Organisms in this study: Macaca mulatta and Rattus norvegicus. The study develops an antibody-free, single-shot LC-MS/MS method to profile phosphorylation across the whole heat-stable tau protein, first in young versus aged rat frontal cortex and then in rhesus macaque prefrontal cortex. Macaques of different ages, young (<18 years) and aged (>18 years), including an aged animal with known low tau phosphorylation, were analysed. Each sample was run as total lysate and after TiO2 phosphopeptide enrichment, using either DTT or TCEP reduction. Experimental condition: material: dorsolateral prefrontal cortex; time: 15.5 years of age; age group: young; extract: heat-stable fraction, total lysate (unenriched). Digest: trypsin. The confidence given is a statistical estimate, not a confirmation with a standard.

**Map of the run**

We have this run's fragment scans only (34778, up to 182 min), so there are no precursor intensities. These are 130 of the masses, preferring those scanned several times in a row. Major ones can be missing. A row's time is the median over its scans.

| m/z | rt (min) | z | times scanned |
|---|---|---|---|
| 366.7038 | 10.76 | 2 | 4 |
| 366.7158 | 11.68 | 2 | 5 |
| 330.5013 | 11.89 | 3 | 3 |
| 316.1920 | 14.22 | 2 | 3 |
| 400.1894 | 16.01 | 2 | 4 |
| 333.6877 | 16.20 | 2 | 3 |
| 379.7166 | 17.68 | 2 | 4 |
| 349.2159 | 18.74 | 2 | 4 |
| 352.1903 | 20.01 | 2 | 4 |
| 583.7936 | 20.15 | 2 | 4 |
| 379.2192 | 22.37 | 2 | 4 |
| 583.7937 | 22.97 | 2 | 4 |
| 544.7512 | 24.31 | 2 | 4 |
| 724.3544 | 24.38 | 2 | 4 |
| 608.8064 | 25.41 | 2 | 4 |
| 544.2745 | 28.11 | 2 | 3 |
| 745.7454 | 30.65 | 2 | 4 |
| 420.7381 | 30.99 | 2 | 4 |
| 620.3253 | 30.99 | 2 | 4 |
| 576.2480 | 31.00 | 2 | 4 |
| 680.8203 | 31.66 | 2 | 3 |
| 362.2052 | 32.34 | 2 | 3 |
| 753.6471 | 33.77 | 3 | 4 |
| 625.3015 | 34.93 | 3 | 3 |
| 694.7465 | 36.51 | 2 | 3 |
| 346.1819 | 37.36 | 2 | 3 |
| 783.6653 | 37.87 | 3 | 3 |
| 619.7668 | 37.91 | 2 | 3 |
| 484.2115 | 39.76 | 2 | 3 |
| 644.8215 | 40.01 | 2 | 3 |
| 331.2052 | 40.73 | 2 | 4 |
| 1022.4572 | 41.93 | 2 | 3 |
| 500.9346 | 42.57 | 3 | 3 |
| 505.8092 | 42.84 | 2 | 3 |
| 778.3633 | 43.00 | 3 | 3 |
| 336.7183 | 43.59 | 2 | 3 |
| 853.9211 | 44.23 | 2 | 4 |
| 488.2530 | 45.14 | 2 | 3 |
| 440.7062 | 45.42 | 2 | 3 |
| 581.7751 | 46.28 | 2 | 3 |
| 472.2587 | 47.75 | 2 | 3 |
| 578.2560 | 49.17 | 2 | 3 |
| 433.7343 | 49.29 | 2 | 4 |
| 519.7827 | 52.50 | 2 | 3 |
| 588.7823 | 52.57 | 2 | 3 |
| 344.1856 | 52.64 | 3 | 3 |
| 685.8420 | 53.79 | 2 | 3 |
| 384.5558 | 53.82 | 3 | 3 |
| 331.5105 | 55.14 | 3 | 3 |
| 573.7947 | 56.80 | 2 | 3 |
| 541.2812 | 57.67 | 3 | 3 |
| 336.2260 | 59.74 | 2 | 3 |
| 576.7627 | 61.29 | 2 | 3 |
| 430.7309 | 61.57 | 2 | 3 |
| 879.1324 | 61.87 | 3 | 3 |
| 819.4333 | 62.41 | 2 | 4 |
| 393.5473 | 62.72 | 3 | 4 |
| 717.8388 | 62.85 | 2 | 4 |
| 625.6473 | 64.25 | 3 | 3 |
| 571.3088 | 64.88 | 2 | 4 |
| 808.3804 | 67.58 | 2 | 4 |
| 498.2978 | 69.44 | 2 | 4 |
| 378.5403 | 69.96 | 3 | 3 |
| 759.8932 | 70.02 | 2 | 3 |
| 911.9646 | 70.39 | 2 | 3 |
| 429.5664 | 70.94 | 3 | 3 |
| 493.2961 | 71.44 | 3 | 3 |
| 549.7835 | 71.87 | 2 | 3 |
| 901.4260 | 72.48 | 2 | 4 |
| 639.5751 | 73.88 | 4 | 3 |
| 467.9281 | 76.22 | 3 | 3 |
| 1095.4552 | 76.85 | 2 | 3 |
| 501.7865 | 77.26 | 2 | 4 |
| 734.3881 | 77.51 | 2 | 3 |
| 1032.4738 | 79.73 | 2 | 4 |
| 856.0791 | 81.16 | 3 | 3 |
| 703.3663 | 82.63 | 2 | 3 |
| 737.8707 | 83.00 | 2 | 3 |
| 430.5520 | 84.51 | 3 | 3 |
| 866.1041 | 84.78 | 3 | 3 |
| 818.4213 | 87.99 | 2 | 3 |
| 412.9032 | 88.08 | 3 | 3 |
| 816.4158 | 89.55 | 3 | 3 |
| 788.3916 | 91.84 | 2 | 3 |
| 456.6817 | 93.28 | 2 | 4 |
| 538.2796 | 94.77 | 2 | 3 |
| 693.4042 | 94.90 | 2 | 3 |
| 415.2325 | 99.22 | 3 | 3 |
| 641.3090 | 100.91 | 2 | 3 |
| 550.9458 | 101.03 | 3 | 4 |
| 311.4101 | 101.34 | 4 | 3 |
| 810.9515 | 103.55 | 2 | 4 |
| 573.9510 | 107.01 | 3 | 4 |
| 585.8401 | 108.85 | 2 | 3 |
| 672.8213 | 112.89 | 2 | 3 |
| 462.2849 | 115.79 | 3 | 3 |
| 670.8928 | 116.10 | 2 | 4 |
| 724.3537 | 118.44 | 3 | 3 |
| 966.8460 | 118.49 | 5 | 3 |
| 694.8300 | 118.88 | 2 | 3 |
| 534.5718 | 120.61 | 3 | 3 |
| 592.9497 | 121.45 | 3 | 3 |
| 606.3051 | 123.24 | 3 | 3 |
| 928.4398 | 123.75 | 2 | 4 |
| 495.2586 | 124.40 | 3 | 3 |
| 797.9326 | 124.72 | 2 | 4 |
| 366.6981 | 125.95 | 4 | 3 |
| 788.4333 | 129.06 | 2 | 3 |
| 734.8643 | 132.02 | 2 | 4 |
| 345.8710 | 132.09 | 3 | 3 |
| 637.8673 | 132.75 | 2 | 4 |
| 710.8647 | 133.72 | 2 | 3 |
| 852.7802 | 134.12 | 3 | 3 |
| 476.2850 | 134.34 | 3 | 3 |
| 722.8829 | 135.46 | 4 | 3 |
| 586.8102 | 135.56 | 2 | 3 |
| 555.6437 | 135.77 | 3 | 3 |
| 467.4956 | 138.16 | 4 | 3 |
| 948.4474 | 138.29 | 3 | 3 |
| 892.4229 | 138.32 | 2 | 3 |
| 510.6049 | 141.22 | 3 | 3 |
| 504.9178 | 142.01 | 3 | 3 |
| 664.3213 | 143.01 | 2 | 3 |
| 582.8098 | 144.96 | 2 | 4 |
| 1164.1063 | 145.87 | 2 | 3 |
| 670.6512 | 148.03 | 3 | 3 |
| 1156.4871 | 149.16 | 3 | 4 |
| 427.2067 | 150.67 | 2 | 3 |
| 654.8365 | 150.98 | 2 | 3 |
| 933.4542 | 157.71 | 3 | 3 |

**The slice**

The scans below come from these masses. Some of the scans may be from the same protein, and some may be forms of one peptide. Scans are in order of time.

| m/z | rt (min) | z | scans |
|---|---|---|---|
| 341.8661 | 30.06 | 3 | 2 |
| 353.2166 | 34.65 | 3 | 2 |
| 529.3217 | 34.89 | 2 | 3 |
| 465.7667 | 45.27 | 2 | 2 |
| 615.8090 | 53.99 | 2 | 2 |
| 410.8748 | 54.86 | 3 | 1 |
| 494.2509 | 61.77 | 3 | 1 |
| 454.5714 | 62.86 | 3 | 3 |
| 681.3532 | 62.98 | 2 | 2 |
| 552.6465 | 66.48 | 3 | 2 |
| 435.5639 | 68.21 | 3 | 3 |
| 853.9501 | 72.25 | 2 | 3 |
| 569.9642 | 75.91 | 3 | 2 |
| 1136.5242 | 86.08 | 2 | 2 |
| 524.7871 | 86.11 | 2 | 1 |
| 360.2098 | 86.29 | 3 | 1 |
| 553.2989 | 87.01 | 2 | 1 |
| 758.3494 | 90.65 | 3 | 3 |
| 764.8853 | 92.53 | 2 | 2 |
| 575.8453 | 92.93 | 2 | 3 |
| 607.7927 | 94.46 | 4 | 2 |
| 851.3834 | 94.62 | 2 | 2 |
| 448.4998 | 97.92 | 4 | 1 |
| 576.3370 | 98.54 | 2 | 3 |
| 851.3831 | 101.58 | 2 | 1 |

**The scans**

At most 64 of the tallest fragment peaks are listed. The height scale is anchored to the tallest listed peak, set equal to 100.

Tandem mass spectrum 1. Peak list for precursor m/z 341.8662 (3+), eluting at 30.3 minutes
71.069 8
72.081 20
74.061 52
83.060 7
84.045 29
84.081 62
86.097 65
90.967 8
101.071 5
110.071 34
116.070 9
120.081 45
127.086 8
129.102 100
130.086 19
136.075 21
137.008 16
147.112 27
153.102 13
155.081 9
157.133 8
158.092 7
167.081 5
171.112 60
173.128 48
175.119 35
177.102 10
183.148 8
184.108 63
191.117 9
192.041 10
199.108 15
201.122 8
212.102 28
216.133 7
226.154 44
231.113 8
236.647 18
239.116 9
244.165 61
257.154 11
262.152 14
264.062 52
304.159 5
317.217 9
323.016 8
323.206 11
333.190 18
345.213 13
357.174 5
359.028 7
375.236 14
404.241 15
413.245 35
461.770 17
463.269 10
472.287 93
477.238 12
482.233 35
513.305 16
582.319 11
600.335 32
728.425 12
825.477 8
Best match: TPPKSPATPK (0.99)
Protein: Microtubule-associated protein (EGK_04746, G7N8T0)
Ions assigned:
129.102	y1-H2O+
84.081	imm(K-NH3)
244.165	y2+
171.112	a2+
74.061	y1++
226.154	y2-H2O+
413.245	y8++
600.335	y6+
147.112	y1+
130.086	y1-NH3+
461.770	y9++
513.305	y5+
199.108	b2+
404.241	y8-H2O++
345.213	y3+
728.425	y7+
257.154	y5++
582.319	y6-H2O+
323.206	internal PPK
825.477	y8+
357.174	internal SPAT

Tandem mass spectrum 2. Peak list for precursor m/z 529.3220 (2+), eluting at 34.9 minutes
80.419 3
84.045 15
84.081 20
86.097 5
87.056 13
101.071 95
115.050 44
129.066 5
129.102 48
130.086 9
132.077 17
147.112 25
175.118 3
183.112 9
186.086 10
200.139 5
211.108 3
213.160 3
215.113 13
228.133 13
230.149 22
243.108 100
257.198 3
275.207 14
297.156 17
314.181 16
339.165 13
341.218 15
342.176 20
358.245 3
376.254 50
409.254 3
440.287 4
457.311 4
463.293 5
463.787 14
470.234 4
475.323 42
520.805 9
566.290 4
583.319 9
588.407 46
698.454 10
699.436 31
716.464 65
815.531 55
Best match: GGQVQIVTKK (0.99)
Protein: Microtubule-associated protein (EGK_04746, G7N8T0)
Ions assigned:
243.108	b3+
101.071	imm(Q)
716.464	y6+
815.531	y7+
376.254	y3+
129.102	y1-H2O+
588.407	y5+
115.050	b2+
475.323	y4+
699.436	y6-NH3+
147.112	y1+
230.149	internal TK
342.176	b4+
84.081	imm(K-NH3)
314.181	a4+
341.218	internal VQI
84.045	imm(Q-NH3)
463.787	y8-NH3++
275.207	y2+
87.056	a2+
228.133	internal QV
215.113	a3+
698.454	y6-H2O+
186.086	internal GQ
130.086	y1-NH3+
583.319	b6+
520.805	p-NH3++
463.293	y8-H2O++
200.139	internal QV-CO
86.097	imm(L/I)
470.234	b5+
566.290	b6-NH3+
457.311	y4-H2O+
440.287	internal VQIV
358.245	y3-H2O+
257.198	y2-H2O+
213.160	internal IV

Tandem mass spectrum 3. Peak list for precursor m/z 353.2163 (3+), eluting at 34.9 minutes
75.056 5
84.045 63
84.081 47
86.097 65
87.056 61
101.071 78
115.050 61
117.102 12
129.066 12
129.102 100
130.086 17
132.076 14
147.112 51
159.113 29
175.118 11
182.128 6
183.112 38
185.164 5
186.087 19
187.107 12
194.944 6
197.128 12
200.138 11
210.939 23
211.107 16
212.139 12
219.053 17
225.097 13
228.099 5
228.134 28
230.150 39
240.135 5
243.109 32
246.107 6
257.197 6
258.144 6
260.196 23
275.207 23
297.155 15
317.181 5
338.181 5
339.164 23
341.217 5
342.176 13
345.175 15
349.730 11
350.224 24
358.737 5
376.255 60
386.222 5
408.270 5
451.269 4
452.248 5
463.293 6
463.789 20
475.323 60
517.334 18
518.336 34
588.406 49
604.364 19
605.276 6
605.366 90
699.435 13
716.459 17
The same neutral mass as scan 2, in a different charge state and at about the same time. The peaks in common include scan 2's b3+, b4+, y1+, y2+, y3+, y4+, y5+ and y6+.
Best match: GGQVQIVTKK (0.99)
Protein: Microtubule-associated protein (EGK_04746, G7N8T0)
Ions assigned:
129.102	y1-H2O+
101.071	imm(Q)
86.097	imm(L/I)
84.045	imm(Q-NH3)
87.056	a2+
115.050	b2+
376.255	y3+
475.323	y4+
147.112	y1+
588.406	y5+
84.081	imm(K-NH3)
243.109	b3+
350.224	y6-NH3++
275.207	y2+
463.789	y8-NH3++
130.086	y1-NH3+
716.459	y6+
225.097	b3-H2O+
342.176	b4+
699.435	y6-NH3+
349.730	y6-H2O++
463.293	y8-H2O++
257.197	y2-H2O+
341.217	internal VQI
408.270	y7++
358.737	y6++

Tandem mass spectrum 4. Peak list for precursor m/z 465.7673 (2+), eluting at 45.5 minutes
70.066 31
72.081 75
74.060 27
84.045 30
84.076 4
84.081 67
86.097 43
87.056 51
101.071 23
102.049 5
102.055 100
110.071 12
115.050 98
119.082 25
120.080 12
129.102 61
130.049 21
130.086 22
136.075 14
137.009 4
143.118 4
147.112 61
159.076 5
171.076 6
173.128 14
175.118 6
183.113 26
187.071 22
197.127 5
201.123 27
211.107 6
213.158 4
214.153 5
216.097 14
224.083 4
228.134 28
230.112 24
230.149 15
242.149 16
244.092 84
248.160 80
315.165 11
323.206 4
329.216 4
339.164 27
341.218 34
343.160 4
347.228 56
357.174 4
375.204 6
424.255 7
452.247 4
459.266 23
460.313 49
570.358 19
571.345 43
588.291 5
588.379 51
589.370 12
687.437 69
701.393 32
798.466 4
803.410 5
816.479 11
Best match: GGQ(deam)VQIVTK (0.99)
Protein: Microtubule-associated protein (EGK_04746, G7N8T0)
Ions assigned:
115.050	b2+
244.092	b3+
248.160	y2+
72.081	imm(V)
687.437	y6+
84.081	imm(K-NH3)
147.112	y1+
129.102	y1-H2O+
347.228	y3+
87.056	a2+
460.313	y4+
571.345	y5-NH3+
86.097	imm(L/I)
341.218	internal VQI
84.045	imm(Q-NH3)
228.134	internal VQ
74.060	imm(T)
201.123	internal VT
183.113	internal VT-H2O
101.071	imm(Q)
187.071	internal GQ(deam)
130.086	y1-NH3+
570.358	y5-H2O+
242.149	internal QI
230.149	y2-H2O+
173.128	internal VT-CO
216.097	a3+
315.165	a4+
816.479	y7+
159.076	internal GQ(deam)-CO
214.153	internal QI-CO
343.160	b4+
798.466	y7-H2O+
357.174	internal Q(deam)VQ
329.216	y3-H2O+
213.158	internal IV

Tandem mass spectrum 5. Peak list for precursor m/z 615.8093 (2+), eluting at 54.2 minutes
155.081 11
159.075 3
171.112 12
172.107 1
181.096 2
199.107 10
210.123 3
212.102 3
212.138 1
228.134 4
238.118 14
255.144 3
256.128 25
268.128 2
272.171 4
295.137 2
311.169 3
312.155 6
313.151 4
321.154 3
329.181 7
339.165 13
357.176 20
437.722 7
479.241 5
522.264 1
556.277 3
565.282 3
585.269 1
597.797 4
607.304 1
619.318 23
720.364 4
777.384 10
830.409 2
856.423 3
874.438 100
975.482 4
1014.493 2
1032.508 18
Best match: TPGTPGTPSYPR (0.99)
Protein: Microtubule-associated protein (EGK_04746, G7N8T0)
Ions assigned:
874.438	y8+
256.128	b3+
619.318	y5+
357.176	b4+
1032.508	y10+
238.118	b3-H2O+
339.165	b4-H2O+
171.112	a2+
155.081	internal PG
777.384	y7+
199.107	b2+
437.722	y8++
329.181	a4+
479.241	y9-H2O++
313.151	internal GTPG
975.482	y9+
720.364	y6+
228.134	a3+
272.171	y2+
255.144	y2-NH3+
556.277	y11-H2O++
159.075	internal GT
565.282	y11++
856.423	y8-H2O+
181.096	b2-H2O+
1014.493	y10-H2O+
522.264	y4+

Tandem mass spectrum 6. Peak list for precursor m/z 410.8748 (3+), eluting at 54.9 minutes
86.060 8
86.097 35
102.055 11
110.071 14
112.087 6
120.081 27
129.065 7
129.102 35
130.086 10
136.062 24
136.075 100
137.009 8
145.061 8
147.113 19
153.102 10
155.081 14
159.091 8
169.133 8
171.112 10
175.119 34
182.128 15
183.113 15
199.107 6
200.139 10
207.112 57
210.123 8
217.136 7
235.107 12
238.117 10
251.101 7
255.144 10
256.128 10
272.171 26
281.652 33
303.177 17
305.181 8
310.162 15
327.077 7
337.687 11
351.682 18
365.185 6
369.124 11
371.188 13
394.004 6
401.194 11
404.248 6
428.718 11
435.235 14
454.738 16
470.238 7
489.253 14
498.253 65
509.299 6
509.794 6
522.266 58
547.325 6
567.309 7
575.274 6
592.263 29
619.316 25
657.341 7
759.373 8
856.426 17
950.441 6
The same neutral mass as scan 5, in a different charge state. The peaks in common include scan 5's b2+, b3+, y2+, y4+ and y5+.
Best match: TPGTPGTPSYPR (0.99)
Protein: Microtubule-associated protein (EGK_04746, G7N8T0)
Ions assigned:
136.075	imm(Y)
522.266	y4+
175.119	y1+
272.171	y2+
619.316	y5+
351.682	y6-H2O++
856.426	y8-H2O+
310.162	y5++
435.235	y3+
428.718	y8-H2O++
255.144	y2-NH3+
256.128	b3+
238.117	b3-H2O+
171.112	a2+
759.373	y7-H2O+
199.107	b2+
112.087	imm(R-NH3)

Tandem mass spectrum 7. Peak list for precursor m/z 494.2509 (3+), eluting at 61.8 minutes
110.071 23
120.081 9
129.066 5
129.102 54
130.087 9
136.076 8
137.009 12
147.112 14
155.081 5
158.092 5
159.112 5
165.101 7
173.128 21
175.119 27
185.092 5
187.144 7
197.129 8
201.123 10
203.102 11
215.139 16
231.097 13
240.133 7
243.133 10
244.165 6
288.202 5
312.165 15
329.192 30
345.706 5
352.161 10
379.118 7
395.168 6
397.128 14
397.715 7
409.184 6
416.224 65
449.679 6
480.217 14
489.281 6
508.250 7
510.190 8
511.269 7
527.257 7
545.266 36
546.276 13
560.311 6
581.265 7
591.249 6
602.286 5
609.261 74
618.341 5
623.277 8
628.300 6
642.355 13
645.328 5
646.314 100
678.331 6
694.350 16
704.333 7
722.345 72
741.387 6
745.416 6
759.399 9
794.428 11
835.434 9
Best match: VDHGAEIITQ(deam)SPGR (0.99)
Protein: Microtubule-associated protein (EGK_04746, G7N8T0)
Ions assigned:
646.314	y6+
609.261	b6+
722.345	b7+
416.224	y4+
545.266	y5+
329.192	y3+
175.119	y1+
110.071	imm(H)
215.139	internal IT
694.350	a7+
312.165	y3-NH3+
480.217	b5+
231.097	internal TQ(deam)
203.102	internal TQ(deam)-CO
352.161	b3+
243.133	internal EI
835.434	b8+
759.399	y7+
197.129	internal IT-H2O
527.257	y5-H2O+
581.265	a6+
187.144	internal IT-CO
165.101	y3++
704.333	b7-H2O+
628.300	y6-H2O+
409.184	b4+
591.249	b6-H2O+
395.168	internal HGAE
741.387	y7-H2O+
155.081	internal PG
185.092	internal SP
158.092	y1-NH3+
129.066	internal GA

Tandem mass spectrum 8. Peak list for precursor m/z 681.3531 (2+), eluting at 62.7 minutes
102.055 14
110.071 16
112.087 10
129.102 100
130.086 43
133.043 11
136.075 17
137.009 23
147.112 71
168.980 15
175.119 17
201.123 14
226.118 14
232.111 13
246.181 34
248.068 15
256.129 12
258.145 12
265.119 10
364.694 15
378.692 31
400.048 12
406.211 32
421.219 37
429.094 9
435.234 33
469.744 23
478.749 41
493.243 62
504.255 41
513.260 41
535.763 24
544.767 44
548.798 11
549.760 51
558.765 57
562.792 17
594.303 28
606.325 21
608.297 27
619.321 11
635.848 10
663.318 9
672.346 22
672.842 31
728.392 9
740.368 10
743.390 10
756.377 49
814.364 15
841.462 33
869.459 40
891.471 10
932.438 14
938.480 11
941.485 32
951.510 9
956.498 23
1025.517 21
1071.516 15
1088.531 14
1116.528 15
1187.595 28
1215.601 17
Best match: YTRPTHLSC(cam)VK (0.99)
Protein: Microtubule-associated protein (EGK_04746, G7N8T0)
Ions assigned:
129.102	y1-H2O+
147.112	y1+
493.243	y4+
558.765	b9++
549.760	b9-H2O++
756.377	b6+
130.086	y1-NH3+
478.749	b8++
869.459	b7+
421.219	b3+
246.181	y2+
435.234	b7++
841.462	a7+
406.211	y3+
941.485	y8+
378.692	b6++
672.842	p-NH3++
1187.595	a10+
608.297	b10++
956.498	b8+
469.744	b8-H2O++
672.346	p-H2O++
606.325	y5+
136.075	imm(Y)
1215.601	b10+
110.071	imm(H)
1116.528	b9+
248.068	internal SC(cam)
1088.531	a9+
201.123	internal LS
938.480	b8-H2O+
133.043	imm(C(cam))
619.321	b5+
112.087	imm(R-NH3)
743.390	y6+
265.119	b2+

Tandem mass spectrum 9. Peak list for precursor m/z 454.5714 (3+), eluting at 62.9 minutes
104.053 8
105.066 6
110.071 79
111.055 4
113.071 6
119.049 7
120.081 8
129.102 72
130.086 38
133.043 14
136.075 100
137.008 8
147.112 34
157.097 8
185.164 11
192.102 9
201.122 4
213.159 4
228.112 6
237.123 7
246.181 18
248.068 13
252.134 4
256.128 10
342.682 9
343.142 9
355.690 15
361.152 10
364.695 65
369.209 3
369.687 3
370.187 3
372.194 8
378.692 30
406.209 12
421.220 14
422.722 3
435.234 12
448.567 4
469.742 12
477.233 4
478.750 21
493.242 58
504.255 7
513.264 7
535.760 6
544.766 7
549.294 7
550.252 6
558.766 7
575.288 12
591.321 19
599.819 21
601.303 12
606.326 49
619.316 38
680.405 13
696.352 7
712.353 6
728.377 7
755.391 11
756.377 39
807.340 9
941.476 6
The same neutral mass as scan 8, in a different charge state and at about the same time. Recurring here: that scan's b8++, b9++, y1+, y2+, y3+, y4+, y5+ and y8+.
Best match: YTRPTHLSC(cam)VK (0.99)
Protein: Microtubule-associated protein (EGK_04746, G7N8T0)
Ions assigned:
136.075	imm(Y)
110.071	imm(H)
129.102	y1-H2O+
493.242	y4+
606.326	y5+
756.377	b6+
130.086	y1-NH3+
619.316	b5+
147.112	y1+
378.692	b6++
599.819	y10++
478.750	b8++
591.321	a5+
246.181	y2+
133.043	imm(C(cam))
421.220	b3+
248.068	internal SC(cam)
435.234	b7++
406.209	y3+
601.303	b5-H2O+
469.742	b8-H2O++
361.152	internal LSC(cam)
343.142	internal LSC(cam)-H2O
372.194	y6++
728.377	a6+
237.123	a2+
549.294	y9++
558.766	b9++
941.476	y8+
550.252	b9-NH3++
201.122	internal LS
448.567	p-H2O+++
422.722	y7++
369.687	b6-H2O++

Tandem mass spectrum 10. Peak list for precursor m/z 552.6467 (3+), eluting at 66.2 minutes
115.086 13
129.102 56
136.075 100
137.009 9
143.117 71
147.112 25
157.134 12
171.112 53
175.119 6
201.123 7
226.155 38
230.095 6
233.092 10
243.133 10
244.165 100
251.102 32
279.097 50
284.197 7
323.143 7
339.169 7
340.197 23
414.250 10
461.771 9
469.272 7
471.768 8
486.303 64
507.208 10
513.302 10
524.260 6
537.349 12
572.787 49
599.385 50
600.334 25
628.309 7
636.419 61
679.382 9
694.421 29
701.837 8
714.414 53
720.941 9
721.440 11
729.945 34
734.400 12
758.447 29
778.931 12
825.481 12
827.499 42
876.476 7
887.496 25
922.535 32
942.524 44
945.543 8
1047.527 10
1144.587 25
Relative to scan 1, the neutral mass is about 632.34 Da heavier. The peaks in common include that scan's y1+, y2+, y5+, y6+, y8+ and y9++.
Best match: VAIIRT(ph)PPKSPATPK (0.99)
Protein: Microtubule-associated protein (EGK_04746, G7N8T0)
Ions assigned:
244.165	y2+
143.117	a2+
636.419	b6-H3PO4+
129.102	y1-H2O+
171.112	b2+
226.155	y2-H2O+
729.945	y14-H3PO4++
922.535	y9+
694.421	y13-H3PO4++
147.112	y1+
600.334	y6+
778.931	y14++
825.481	y8+
734.400	b6+
513.302	y5+
461.771	y9++
284.197	b3+

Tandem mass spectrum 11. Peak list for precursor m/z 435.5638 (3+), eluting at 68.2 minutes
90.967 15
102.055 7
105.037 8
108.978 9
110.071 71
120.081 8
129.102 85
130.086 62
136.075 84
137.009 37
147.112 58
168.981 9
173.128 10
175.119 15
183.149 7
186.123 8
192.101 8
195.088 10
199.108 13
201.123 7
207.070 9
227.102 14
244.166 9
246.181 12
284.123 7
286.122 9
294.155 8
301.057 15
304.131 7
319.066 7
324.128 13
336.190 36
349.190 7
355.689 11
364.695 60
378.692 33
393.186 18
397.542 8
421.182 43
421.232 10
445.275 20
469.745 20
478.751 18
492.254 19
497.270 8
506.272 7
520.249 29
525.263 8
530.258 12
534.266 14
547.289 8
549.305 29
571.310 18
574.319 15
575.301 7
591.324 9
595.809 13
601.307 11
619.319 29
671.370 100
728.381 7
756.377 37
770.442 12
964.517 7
Compared with scan 8, the neutral mass is about 57.02 Da lighter. Recurring here: scan 8's b5+, b6+, b6++, b8++, y1+ and y2+. Moved by the same mass, divided by the ion's charge: that scan's b9++ to 530.258, y3+ to 349.190, y5+ to 549.305.
Best match: YTRPTHLSCVK (0.99)
Protein: Microtubule-associated protein (EGK_04746, G7N8T0)
Ions assigned:
129.102	y1-H2O+
136.075	imm(Y)
110.071	imm(H)
130.086	y1-NH3+
147.112	y1+
756.377	b6+
378.692	b6++
549.305	y5+
619.319	b5+
469.745	b8-H2O++
478.751	b8++
571.310	y10++
530.258	b9++
246.181	y2+
601.307	b5-H2O+
591.324	a5+
286.122	internal LSC-H2O
728.381	a6+
304.131	internal LSC
349.190	y3+

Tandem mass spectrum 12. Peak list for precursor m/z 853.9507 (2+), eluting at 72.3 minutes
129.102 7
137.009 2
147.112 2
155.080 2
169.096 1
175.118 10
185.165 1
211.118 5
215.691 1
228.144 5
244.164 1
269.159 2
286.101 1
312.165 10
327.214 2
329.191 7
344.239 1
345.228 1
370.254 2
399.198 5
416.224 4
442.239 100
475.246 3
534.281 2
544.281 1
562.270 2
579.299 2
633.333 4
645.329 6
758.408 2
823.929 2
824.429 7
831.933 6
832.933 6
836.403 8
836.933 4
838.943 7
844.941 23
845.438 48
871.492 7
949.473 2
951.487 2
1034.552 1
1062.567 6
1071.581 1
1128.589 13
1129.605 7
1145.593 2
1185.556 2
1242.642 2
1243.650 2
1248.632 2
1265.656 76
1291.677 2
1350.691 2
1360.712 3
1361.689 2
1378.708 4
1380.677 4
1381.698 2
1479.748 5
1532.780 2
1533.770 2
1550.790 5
Against scan 7, this peptide measures about 226.16 Da heavier. Recurring here: that scan's y1+, y3+ and y4+.
Best match: ARVDHGAEIITQSPGR (0.99)
Protein: Microtubule-associated protein (EGK_04746, G7N8T0)
Ions assigned:
442.239	b4+
1265.656	y12+
845.438	p-NH3++
844.941	p-H2O++
1128.589	y11+
312.165	y3-NH3+
175.118	y1+
836.403	b8+
871.492	y8+
329.191	y3+
1062.567	b10+
645.329	y6+
228.144	b2+
1479.748	y14+
211.118	b2-NH3+
399.198	y4-NH3+
633.333	y12++
1378.708	b13+
416.224	y4+
1380.677	y13+
475.246	b9++
1360.712	b13-H2O+
758.408	y7+
949.473	b9+
1291.677	b12+
579.299	b5+
1533.770	b15+ M+1
155.080	internal PG
1248.632	y12-NH3+
1361.689	b13-NH3+
1145.593	b11-H2O+
562.270	b5-NH3+
327.214	b3+
1532.780	b15+
1071.581	y10+
544.281	y5+

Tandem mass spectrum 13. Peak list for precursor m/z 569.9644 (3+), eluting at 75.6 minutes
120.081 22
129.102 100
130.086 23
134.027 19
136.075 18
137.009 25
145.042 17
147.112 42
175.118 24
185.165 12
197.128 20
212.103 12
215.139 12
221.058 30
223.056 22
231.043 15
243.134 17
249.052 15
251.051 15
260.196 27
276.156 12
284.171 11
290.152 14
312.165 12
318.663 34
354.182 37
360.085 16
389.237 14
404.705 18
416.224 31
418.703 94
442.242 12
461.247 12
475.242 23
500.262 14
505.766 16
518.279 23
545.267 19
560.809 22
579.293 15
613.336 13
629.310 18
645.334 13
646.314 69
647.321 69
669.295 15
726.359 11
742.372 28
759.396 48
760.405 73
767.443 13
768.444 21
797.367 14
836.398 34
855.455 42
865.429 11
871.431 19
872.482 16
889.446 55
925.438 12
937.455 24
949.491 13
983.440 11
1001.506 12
Relative to scan 12, this peptide measures about 0.98 Da heavier. Recurring here: that scan's b4+, b5+, b8+, b9+, b9++, y1+ and y4+. Shifted by that mass: that scan's y5+ to 545.267, y6+ to 646.314, y7+ to 759.396, y8+ to 872.482.
Best match: ARVDHGAEIITQ(deam)SPGR (0.99)
Protein: Microtubule-associated protein (EGK_04746, G7N8T0)
Ions assigned:
418.703	b8++
646.314	y6+
759.396	y7+
855.455	y8-NH3+
354.182	b7++
836.398	b8+
318.663	b6++
416.224	y4+
742.372	y7-NH3+
175.118	y1+
475.242	b9++
545.267	y5+
872.482	y8+
579.293	b5+
290.152	b5++
949.491	b9+
442.242	b4+
312.165	y3-NH3+

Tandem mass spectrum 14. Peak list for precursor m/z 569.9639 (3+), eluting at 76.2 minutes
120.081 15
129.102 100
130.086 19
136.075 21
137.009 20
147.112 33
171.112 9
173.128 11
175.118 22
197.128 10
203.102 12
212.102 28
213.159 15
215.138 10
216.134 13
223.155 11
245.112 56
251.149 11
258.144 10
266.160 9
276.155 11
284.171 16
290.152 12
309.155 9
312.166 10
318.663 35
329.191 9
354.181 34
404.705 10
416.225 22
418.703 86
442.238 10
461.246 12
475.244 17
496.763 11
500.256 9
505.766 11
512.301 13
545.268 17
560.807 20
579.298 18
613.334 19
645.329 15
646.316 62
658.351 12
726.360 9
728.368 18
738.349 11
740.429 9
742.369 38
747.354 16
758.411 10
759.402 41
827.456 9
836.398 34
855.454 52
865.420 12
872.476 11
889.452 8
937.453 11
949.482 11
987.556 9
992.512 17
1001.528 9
The same precursor as scan 13. Shared peaks include scan 13's b9+, b9++, y1+, y4+, y5+, y6+, y7+ and y8+.
Best match: ARVDHGAEIITQ(deam)SPGR (0.99)
Protein: Microtubule-associated protein (EGK_04746, G7N8T0)
Ions assigned:
418.703	b8++
646.316	y6+
855.454	y8-NH3+
759.402	y7+
742.369	y7-NH3+
318.663	b6++
836.398	b8+
354.181	b7++
175.118	y1+
416.225	y4+
579.298	b5+
545.268	y5+
475.244	b9++
290.152	b5++
872.476	y8+
949.482	b9+
197.128	internal IT-H2O
442.238	b4+
215.138	internal IT
312.166	y3-NH3+
329.191	y3+
1001.528	y9+

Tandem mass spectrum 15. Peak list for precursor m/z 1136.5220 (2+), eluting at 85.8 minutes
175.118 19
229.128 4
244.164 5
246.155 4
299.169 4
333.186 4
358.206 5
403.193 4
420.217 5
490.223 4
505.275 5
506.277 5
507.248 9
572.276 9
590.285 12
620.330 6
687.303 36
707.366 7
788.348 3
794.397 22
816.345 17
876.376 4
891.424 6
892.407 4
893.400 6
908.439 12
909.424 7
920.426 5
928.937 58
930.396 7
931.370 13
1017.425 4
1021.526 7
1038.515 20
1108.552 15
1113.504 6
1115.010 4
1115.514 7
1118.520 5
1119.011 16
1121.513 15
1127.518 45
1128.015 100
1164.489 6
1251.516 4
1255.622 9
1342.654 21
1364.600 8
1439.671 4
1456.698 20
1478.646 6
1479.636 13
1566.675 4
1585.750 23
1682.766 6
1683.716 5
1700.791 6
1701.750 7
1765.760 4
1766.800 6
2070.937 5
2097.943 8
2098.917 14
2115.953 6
Best match: GVSGDRDENSFSLNSSLSSSAR (0.99)
Protein: Microtubule-associated protein (EGK_04746, G7N8T0)
Ions assigned:
1128.015	p-NH3++
928.937	y17++
1127.518	p-H2O++
687.303	b7+
1585.750	y15+
794.397	y8+
1342.654	y13+
1456.698	y14+
175.118	y1+
816.345	b8+
1108.552	y11+
2098.917	y20-NH3+
908.439	y9+
507.248	y5+
572.276	b6+
1255.622	y12+
1364.600	b13+
2097.943	b21+
707.366	y7+
930.396	b9+
1021.526	y10+
1682.766	y16-H2O+
620.330	y6+
2115.953	y20+
1164.489	b11+
1478.646	b14+
420.217	y4+
920.426	y17-NH3++
246.155	y2+
1439.671	y14-NH3+
490.223	y5-NH3+
1017.425	b10+
333.186	y3+
1251.516	b12+
403.193	y4-NH3+
229.128	y2-NH3+
788.348	a8+

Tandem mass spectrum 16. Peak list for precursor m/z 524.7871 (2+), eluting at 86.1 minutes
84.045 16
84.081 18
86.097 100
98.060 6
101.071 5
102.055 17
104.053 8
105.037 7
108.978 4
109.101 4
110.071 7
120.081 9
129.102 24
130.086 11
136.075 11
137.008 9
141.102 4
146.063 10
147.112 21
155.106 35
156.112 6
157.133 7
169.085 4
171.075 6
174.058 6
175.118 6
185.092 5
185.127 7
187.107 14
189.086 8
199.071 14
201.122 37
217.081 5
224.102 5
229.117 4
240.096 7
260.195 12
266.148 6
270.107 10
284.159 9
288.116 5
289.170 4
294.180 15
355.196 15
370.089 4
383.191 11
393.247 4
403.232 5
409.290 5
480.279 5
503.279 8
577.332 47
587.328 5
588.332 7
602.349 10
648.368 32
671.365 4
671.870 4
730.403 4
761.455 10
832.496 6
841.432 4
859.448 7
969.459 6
Best match: ESALAPSVFK (0.99)
Protein: Microtubule-associated protein (EGK_04746, G7N8T0)
Ions assigned:
86.097	imm(L/I)
577.332	y5+
648.368	y6+
129.102	y1-H2O+
147.112	y1+
84.081	imm(K-NH3)
102.055	a1+
84.045	imm(E-H2O)
355.196	internal APSV
294.180	y2+
199.071	b2-H2O+
187.107	internal SV
130.086	y1-NH3+
383.191	b4-H2O+
761.455	y7+
270.107	b3-H2O+
120.081	imm(F)
284.159	internal PSV
189.086	a2+
157.133	internal AL-CO
185.127	internal AL
832.496	y8+
266.148	internal PSV-H2O
288.116	b3+
217.081	b2+
480.279	y4+
185.092	internal PS
289.170	y5++
393.247	y3+

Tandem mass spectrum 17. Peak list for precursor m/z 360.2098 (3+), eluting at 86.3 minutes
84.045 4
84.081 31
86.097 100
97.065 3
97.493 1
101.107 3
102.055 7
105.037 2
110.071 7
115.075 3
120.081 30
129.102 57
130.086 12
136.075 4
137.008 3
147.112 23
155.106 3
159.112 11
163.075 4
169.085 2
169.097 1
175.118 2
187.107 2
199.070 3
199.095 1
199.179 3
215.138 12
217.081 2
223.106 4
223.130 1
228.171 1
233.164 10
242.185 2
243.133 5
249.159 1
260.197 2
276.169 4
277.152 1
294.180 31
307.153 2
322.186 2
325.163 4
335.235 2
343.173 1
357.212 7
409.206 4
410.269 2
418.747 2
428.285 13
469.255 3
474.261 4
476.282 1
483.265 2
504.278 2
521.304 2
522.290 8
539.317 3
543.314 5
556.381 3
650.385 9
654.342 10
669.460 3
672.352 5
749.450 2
Best match: IESVKLDFK (0.99)
Protein: Microtubule-associated protein (EGK_04746, G7N8T0)
Ions assigned:
86.097	imm(L/I)
129.102	y1-H2O+
294.180	y2+
84.081	imm(K-NH3)
120.081	imm(F)
147.112	y1+
428.285	internal SVKL
130.086	y1-NH3+
215.138	a2+
159.112	internal SV-CO
650.385	y5+
522.290	y4+
357.212	internal KLD
102.055	imm(E)
243.133	b2+
474.261	y8-H2O++
84.045	imm(E-H2O)
276.169	y2-H2O+
409.206	y3+
101.107	imm(K)
199.070	internal ES-H2O
539.317	b5-H2O+
504.278	y4-H2O+
483.265	y8++
187.107	internal SV
418.747	y7++
217.081	internal ES
242.185	internal KL
749.450	y6+
228.171	internal VK
169.097	internal SV-H2O
277.152	y2-NH3+

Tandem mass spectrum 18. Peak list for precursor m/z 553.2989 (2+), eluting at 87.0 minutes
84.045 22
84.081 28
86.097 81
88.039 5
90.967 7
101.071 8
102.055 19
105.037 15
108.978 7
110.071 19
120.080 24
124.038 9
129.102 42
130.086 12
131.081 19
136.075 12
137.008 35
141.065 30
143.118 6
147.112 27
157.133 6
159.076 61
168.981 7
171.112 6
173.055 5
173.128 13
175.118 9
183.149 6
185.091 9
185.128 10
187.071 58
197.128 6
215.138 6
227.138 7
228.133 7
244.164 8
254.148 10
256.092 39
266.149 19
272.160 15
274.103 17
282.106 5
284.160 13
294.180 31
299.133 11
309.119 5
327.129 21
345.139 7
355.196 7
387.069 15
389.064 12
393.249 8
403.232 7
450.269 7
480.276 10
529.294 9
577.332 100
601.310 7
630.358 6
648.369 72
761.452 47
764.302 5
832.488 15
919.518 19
Compared with scan 16, this peptide measures about 57.02 Da heavier. Recurring here: scan 16's y1+, y2+, y3+, y4+, y5+, y6+, y7+ and y8+. Moved by the same mass: that scan's b2+ to 274.103 (b3+ here), b3+ to 345.139 (b4+ here).
Best match: GESALAPSVFK (0.99)
Protein: Microtubule-associated protein (EGK_04746, G7N8T0)
Ions assigned:
577.332	y5+
86.097	imm(L/I)
648.369	y6+
159.076	a2+
187.071	b2+
761.452	y7+
129.102	y1-H2O+
256.092	b3-H2O+
294.180	y2+
84.081	imm(K-NH3)
147.112	y1+
120.080	imm(F)
84.045	imm(E-H2O)
327.129	b4-H2O+
102.055	imm(E)
919.518	y9+
266.149	internal PSV-H2O
274.103	b3+
272.160	internal SAL
832.488	y8+
284.160	internal PSV
130.086	y1-NH3+
185.128	internal AL
480.276	y4+
254.148	internal SAL-H2O
185.091	internal PS
393.249	y3+
355.196	internal APSV
345.139	b4+
157.133	internal AL-CO
630.358	y6-H2O+

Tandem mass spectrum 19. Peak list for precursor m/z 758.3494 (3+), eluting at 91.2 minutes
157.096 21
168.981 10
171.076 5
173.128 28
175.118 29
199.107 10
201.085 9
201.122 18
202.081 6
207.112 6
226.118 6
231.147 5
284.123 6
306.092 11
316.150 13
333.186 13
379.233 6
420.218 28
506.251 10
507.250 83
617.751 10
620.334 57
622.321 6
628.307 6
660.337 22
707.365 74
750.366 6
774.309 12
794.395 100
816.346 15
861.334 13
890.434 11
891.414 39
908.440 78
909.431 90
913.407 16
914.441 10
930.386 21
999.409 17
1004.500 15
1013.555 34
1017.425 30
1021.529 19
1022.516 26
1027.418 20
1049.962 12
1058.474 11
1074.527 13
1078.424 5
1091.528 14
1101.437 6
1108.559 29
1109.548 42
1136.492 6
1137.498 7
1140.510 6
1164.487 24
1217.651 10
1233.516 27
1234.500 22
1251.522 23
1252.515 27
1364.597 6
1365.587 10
Best match: GVSGDRDENSFSLNSSLSSSAR isolated at M+1 (0.90)
Protein: Microtubule-associated protein (EGK_04746, G7N8T0)
Ions assigned:
794.395	y8+
507.250	y5+
908.440	y9+
707.365	y7+
620.334	y6+
891.414	y9-NH3+
1017.425	b10+
175.118	y1+
1108.559	y11+
420.218	y4+
173.128	internal SL-CO
1252.515	b12+ M+1
1233.516	b12-H2O+
1164.487	b11+
1251.522	b12+
1234.500	b12-NH3+
930.386	b9+
157.096	b2+
1021.529	y10+
201.122	internal SL
999.409	b10-H2O+
1004.500	y10-NH3+
816.346	b8+
1091.528	y11-NH3+
333.186	y3+
1049.962	y20-NH3++
890.434	y9-H2O+
1058.474	y20++
617.751	b12-NH3++
1137.498	a11+ M+1
1136.492	a11+
628.307	y12++
226.118	b3-H2O+
1364.597	b13+
202.081	internal NS

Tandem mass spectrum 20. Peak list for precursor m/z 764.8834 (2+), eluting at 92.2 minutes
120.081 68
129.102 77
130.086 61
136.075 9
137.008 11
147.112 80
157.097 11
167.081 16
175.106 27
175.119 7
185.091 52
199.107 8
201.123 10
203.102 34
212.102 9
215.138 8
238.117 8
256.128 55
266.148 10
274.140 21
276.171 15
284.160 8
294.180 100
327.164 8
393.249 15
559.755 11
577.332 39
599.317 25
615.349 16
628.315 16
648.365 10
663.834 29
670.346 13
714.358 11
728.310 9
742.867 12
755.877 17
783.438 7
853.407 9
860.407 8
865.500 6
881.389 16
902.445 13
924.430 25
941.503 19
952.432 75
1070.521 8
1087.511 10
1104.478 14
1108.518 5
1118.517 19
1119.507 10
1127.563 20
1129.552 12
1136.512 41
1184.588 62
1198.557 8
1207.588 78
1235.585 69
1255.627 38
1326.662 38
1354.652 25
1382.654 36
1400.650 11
Best match: unassigned

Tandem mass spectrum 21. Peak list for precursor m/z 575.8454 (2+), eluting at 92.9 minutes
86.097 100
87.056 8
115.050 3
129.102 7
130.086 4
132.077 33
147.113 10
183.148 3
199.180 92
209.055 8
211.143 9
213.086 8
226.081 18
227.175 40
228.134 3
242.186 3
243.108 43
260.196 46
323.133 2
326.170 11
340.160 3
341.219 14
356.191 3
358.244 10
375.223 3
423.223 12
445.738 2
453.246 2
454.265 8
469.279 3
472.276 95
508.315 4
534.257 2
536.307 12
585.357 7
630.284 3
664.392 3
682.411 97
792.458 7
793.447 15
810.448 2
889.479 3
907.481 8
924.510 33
Best match: LINQPLPDLK (0.99)
Protein: Microtubule-associated protein (EGK_04746, G7N8T0)
Ions assigned:
86.097	imm(L/I)
682.411	y6+
472.276	y4+
199.180	a2+
260.196	y2+
243.108	internal NQ
227.175	b2+
924.510	y8+
793.447	y7-NH3+
341.219	b3+
423.223	internal PLPD
536.307	internal PLPDL
326.170	internal LPD
147.113	y1+
211.143	internal PL
907.481	y8-NH3+
213.086	internal PD
87.056	imm(N)
454.265	y4-H2O+
585.357	y5+
792.458	y7-H2O+
129.102	y1-H2O+
130.086	y1-NH3+
340.160	internal NQP
228.134	internal IN
469.279	b4+
242.186	y2-H2O+
375.223	y3+
183.148	internal PL-CO
356.191	internal INQ
453.246	internal INQP

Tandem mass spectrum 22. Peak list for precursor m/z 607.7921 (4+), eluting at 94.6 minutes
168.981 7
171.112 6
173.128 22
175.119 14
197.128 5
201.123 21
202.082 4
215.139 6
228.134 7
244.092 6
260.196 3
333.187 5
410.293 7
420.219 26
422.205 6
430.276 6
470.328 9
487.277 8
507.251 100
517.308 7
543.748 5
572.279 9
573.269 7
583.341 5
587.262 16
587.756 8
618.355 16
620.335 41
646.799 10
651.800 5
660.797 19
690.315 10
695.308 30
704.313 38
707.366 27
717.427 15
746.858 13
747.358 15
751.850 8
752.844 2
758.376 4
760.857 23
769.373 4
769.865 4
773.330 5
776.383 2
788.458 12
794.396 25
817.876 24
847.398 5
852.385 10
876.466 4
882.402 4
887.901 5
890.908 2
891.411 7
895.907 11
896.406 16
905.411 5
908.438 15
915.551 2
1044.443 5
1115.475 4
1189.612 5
Relative to scan 15, the neutral mass is about 156.11 Da heavier. Recurring here: that scan's y1+, y3+, y4+, y5+, y6+, y7+, y8+ and y9+.
Best match: RGVSGDRDENSFSLNSSLSSSAR (0.99)
Protein: Microtubule-associated protein (EGK_04746, G7N8T0)
Ions assigned:
507.251	y5+
620.335	y6+
704.313	b13++
695.308	b13-H2O++
707.366	y7+
420.219	y4+
794.396	y8+
817.876	b15++
760.857	b14++
173.128	internal SL-CO
201.123	internal SL
660.797	b12++
587.262	b11++
896.406	b17-H2O++ M+1
908.438	y9+
175.119	y1+
895.907	b17-H2O++
852.385	b16-H2O++
572.279	b6+
751.850	b14-H2O++
891.411	y9-NH3+
228.134	internal LN
244.092	internal EN
422.205	b8++
543.748	b10++
333.187	y3+
202.082	internal NS
776.383	y8-H2O+

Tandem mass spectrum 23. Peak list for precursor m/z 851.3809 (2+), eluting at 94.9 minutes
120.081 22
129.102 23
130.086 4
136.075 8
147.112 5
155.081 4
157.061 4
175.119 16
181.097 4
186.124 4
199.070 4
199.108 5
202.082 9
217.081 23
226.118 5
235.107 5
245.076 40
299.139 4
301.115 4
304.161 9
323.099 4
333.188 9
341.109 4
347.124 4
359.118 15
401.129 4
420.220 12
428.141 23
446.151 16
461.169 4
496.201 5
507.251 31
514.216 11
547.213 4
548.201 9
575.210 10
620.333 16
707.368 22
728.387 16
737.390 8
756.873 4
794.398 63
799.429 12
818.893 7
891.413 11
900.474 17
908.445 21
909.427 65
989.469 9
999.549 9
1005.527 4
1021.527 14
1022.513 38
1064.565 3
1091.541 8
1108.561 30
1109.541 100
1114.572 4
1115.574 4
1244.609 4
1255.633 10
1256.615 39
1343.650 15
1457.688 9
Compared with scan 15, this peptide measures about 570.28 Da lighter. The peaks in common include that scan's y1+, y3+, y4+, y5+, y6+, y7+ and y8+.
Best match: DENSFSLN(deam)SSLSSSAR (0.98)
Protein: Microtubule-associated protein (EGK_04746, G7N8T0)
Ions assigned:
1109.541	y11+
909.427	y9+
794.398	y8+
245.076	b2+
1256.615	y12+
1022.513	y10+
507.251	y5+
217.081	a2+
428.141	b4-H2O+
120.081	imm(F)
707.368	y7+
446.151	b4+
175.119	y1+
620.333	y6+
1343.650	y13+
359.118	b3+
420.220	y4+
891.413	y9-H2O+
575.210	b5-H2O+
202.082	internal NS
1457.688	y14+
333.188	y3+
1091.541	y11-H2O+
235.107	internal SF
341.109	b3-H2O+

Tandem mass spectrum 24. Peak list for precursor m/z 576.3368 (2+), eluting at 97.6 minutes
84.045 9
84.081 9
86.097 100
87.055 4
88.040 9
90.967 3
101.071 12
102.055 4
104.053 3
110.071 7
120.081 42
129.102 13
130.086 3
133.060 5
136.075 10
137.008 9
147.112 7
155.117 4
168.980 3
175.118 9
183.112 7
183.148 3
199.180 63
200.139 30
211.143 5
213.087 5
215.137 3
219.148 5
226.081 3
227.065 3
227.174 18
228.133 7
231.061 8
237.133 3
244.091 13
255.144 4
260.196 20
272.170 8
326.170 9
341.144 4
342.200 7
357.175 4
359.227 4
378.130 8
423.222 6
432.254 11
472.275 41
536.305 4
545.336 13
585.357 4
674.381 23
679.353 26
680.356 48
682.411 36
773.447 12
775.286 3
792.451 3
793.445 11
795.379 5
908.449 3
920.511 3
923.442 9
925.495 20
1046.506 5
Relative to scan 21, the neutral mass is about 0.98 Da heavier. Shared peaks include scan 21's b2+, y1+, y2+, y4+, y5+ and y6+. Moved by the same mass: that scan's b3+ to 342.200, y8+ to 925.495.
Best match: LIN(deam)QPLPDLK (0.99)
Protein: Microtubule-associated protein (EGK_04746, G7N8T0)
Ions assigned:
86.097	imm(L/I)
199.180	a2+
472.275	y4+
682.411	y6+
260.196	y2+
925.495	y8+
227.174	b2+
129.102	y1-H2O+
244.091	internal N(deam)Q
101.071	imm(Q)
793.445	y7-NH3+
88.040	imm(D)
84.045	imm(Q-NH3)
84.081	imm(K-NH3)
326.170	internal LPD
147.112	y1+
342.200	b3+
423.222	internal PLPD
213.087	internal PD
211.143	internal PL
585.357	y5+
536.305	internal PLPDL
341.144	internal N(deam)QP
357.175	internal IN(deam)Q
130.086	y1-NH3+
792.451	y7-H2O+
183.148	internal PL-CO

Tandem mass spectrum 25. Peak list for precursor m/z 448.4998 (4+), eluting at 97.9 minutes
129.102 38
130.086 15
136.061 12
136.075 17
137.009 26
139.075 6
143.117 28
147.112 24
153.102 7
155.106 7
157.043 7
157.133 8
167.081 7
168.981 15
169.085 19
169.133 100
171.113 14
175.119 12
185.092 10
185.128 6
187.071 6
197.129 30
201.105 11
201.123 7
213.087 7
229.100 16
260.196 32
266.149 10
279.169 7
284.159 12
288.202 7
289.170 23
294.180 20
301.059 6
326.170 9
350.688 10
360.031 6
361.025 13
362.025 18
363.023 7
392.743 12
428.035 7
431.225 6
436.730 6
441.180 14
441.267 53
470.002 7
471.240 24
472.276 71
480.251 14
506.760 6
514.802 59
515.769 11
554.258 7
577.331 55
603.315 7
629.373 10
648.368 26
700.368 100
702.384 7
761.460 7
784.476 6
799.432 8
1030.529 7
Relative to scan 18, this peptide measures about 685.39 Da heavier. The peaks in common include that scan's y1+, y2+, y5+, y6+ and y7+. Shifted by that mass: scan 18's b4+ to 1030.529 (b11+ here).
Best match: RKTTAAGGESALAPSVFK (0.99)
Protein: Microtubule-associated protein (EGK_04746, G7N8T0)
Ions assigned:
577.331	y5+
129.102	y1-H2O+
197.129	y3++
648.368	y6+
471.240	b10-H2O++
147.112	y1+
289.170	y5++
294.180	y2+
130.086	y1-NH3+
480.251	b10++
284.159	internal PSV
515.769	b11++
266.149	internal PSV-H2O
629.373	b6+
1030.529	b11+
761.460	y7+
506.760	b11-H2O++
431.225	internal PSVF
436.730	b9++

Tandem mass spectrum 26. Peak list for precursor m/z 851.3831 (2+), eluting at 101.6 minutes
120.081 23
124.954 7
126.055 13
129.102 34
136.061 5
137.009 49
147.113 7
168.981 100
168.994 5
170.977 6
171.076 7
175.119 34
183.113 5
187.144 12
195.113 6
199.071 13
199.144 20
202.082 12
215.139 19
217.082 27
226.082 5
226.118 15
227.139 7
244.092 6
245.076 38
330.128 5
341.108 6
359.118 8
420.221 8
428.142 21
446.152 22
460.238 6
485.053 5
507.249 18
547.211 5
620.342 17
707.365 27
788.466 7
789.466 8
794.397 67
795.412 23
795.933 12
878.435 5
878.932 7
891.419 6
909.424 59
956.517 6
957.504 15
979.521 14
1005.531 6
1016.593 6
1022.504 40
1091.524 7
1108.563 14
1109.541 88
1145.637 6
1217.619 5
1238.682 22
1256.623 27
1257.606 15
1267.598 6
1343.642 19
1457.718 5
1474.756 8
Same precursor as scan 23, but 7 min later. Recurring here: scan 23's y6+, y7+, y8+, y9+, y10+, y11+, y12+ and y13+.
Best match: DENSFSLN(deam)SSLSSSAR (0.99)
Protein: Microtubule-associated protein (EGK_04746, G7N8T0)
Ions assigned:
1109.541	y11+
794.397	y8+
909.424	y9+
1022.504	y10+
245.076	b2+
175.119	y1+
217.082	a2+
707.365	y7+
1256.623	y12+
120.081	imm(F)
446.152	b4+
428.142	b4-H2O+
1343.642	y13+
507.249	y5+
620.342	y6+
202.082	internal NS
359.118	b3+
420.221	y4+
1091.524	y11-H2O+
891.419	y9-H2O+
341.108	b3-H2O+
244.092	internal EN
226.082	internal EN-H2O

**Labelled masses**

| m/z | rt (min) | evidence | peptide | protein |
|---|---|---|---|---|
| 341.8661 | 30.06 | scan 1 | TPPKSPATPK | Microtubule-associated protein (G7N8T0) |
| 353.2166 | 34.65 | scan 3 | GGQVQIVTKK | Microtubule-associated protein (G7N8T0) |
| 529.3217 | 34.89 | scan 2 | GGQVQIVTKK | Microtubule-associated protein (G7N8T0) |
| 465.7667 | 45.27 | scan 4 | GGQ(deam)VQIVTK | Microtubule-associated protein (G7N8T0) |
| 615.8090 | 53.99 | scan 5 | TPGTPGTPSYPR | Microtubule-associated protein (G7N8T0) |
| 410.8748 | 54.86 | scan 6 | TPGTPGTPSYPR | Microtubule-associated protein (G7N8T0) |
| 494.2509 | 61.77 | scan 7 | VDHGAEIITQ(deam)SPGR | Microtubule-associated protein (G7N8T0) |
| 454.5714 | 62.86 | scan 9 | YTRPTHLSC(cam)VK | Microtubule-associated protein (G7N8T0) |
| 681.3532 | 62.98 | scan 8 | YTRPTHLSC(cam)VK | Microtubule-associated protein (G7N8T0) |
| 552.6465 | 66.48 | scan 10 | VAIIRT(ph)PPKSPATPK | Microtubule-associated protein (G7N8T0) |
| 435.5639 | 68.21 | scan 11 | YTRPTHLSCVK | Microtubule-associated protein (G7N8T0) |
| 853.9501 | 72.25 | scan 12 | ARVDHGAEIITQSPGR | Microtubule-associated protein (G7N8T0) |
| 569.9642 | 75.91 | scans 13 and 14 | ARVDHGAEIITQ(deam)SPGR | Microtubule-associated protein (G7N8T0) |
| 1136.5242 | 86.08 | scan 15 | GVSGDRDENSFSLNSSLSSSAR | Microtubule-associated protein (G7N8T0) |
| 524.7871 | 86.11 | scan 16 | ESALAPSVFK | Microtubule-associated protein (G7N8T0) |
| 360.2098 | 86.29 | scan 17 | IESVKLDFK | Microtubule-associated protein (G7N8T0) |
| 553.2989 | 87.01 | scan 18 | GESALAPSVFK | Microtubule-associated protein (G7N8T0) |
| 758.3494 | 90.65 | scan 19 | GVSGDRDENSFSLNSSLSSSAR isolated at M+1 | Microtubule-associated protein (G7N8T0) |
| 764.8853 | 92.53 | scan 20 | unknown | - |
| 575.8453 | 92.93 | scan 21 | LINQPLPDLK | Microtubule-associated protein (G7N8T0) |
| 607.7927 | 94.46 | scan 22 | RGVSGDRDENSFSLNSSLSSSAR | Microtubule-associated protein (G7N8T0) |
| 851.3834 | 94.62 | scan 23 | DENSFSLN(deam)SSLSSSAR | Microtubule-associated protein (G7N8T0) |
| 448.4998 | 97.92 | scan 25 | RKTTAAGGESALAPSVFK | Microtubule-associated protein (G7N8T0) |
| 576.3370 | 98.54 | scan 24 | LIN(deam)QPLPDLK | Microtubule-associated protein (G7N8T0) |
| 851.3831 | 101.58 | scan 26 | DENSFSLN(deam)SSLSSSAR | Microtubule-associated protein (G7N8T0) |

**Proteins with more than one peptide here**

- Scans 1, 2, 3, 4, 5, 6, 7, 8, 9, 10, 11, 12, 13, 14, 15, 16, 17, 18, 19, 21, 22, 23, 24, 25 and 26: 16 peptides of Microtubule-associated protein (EGK_04746, G7N8T0). These scans cover residues 1493-1521, 1552-1574, 1613-1624, 1644-1658, 1662-1671, 1689-1698, 1725-1733 and 1770-1785 of its 1827 residues.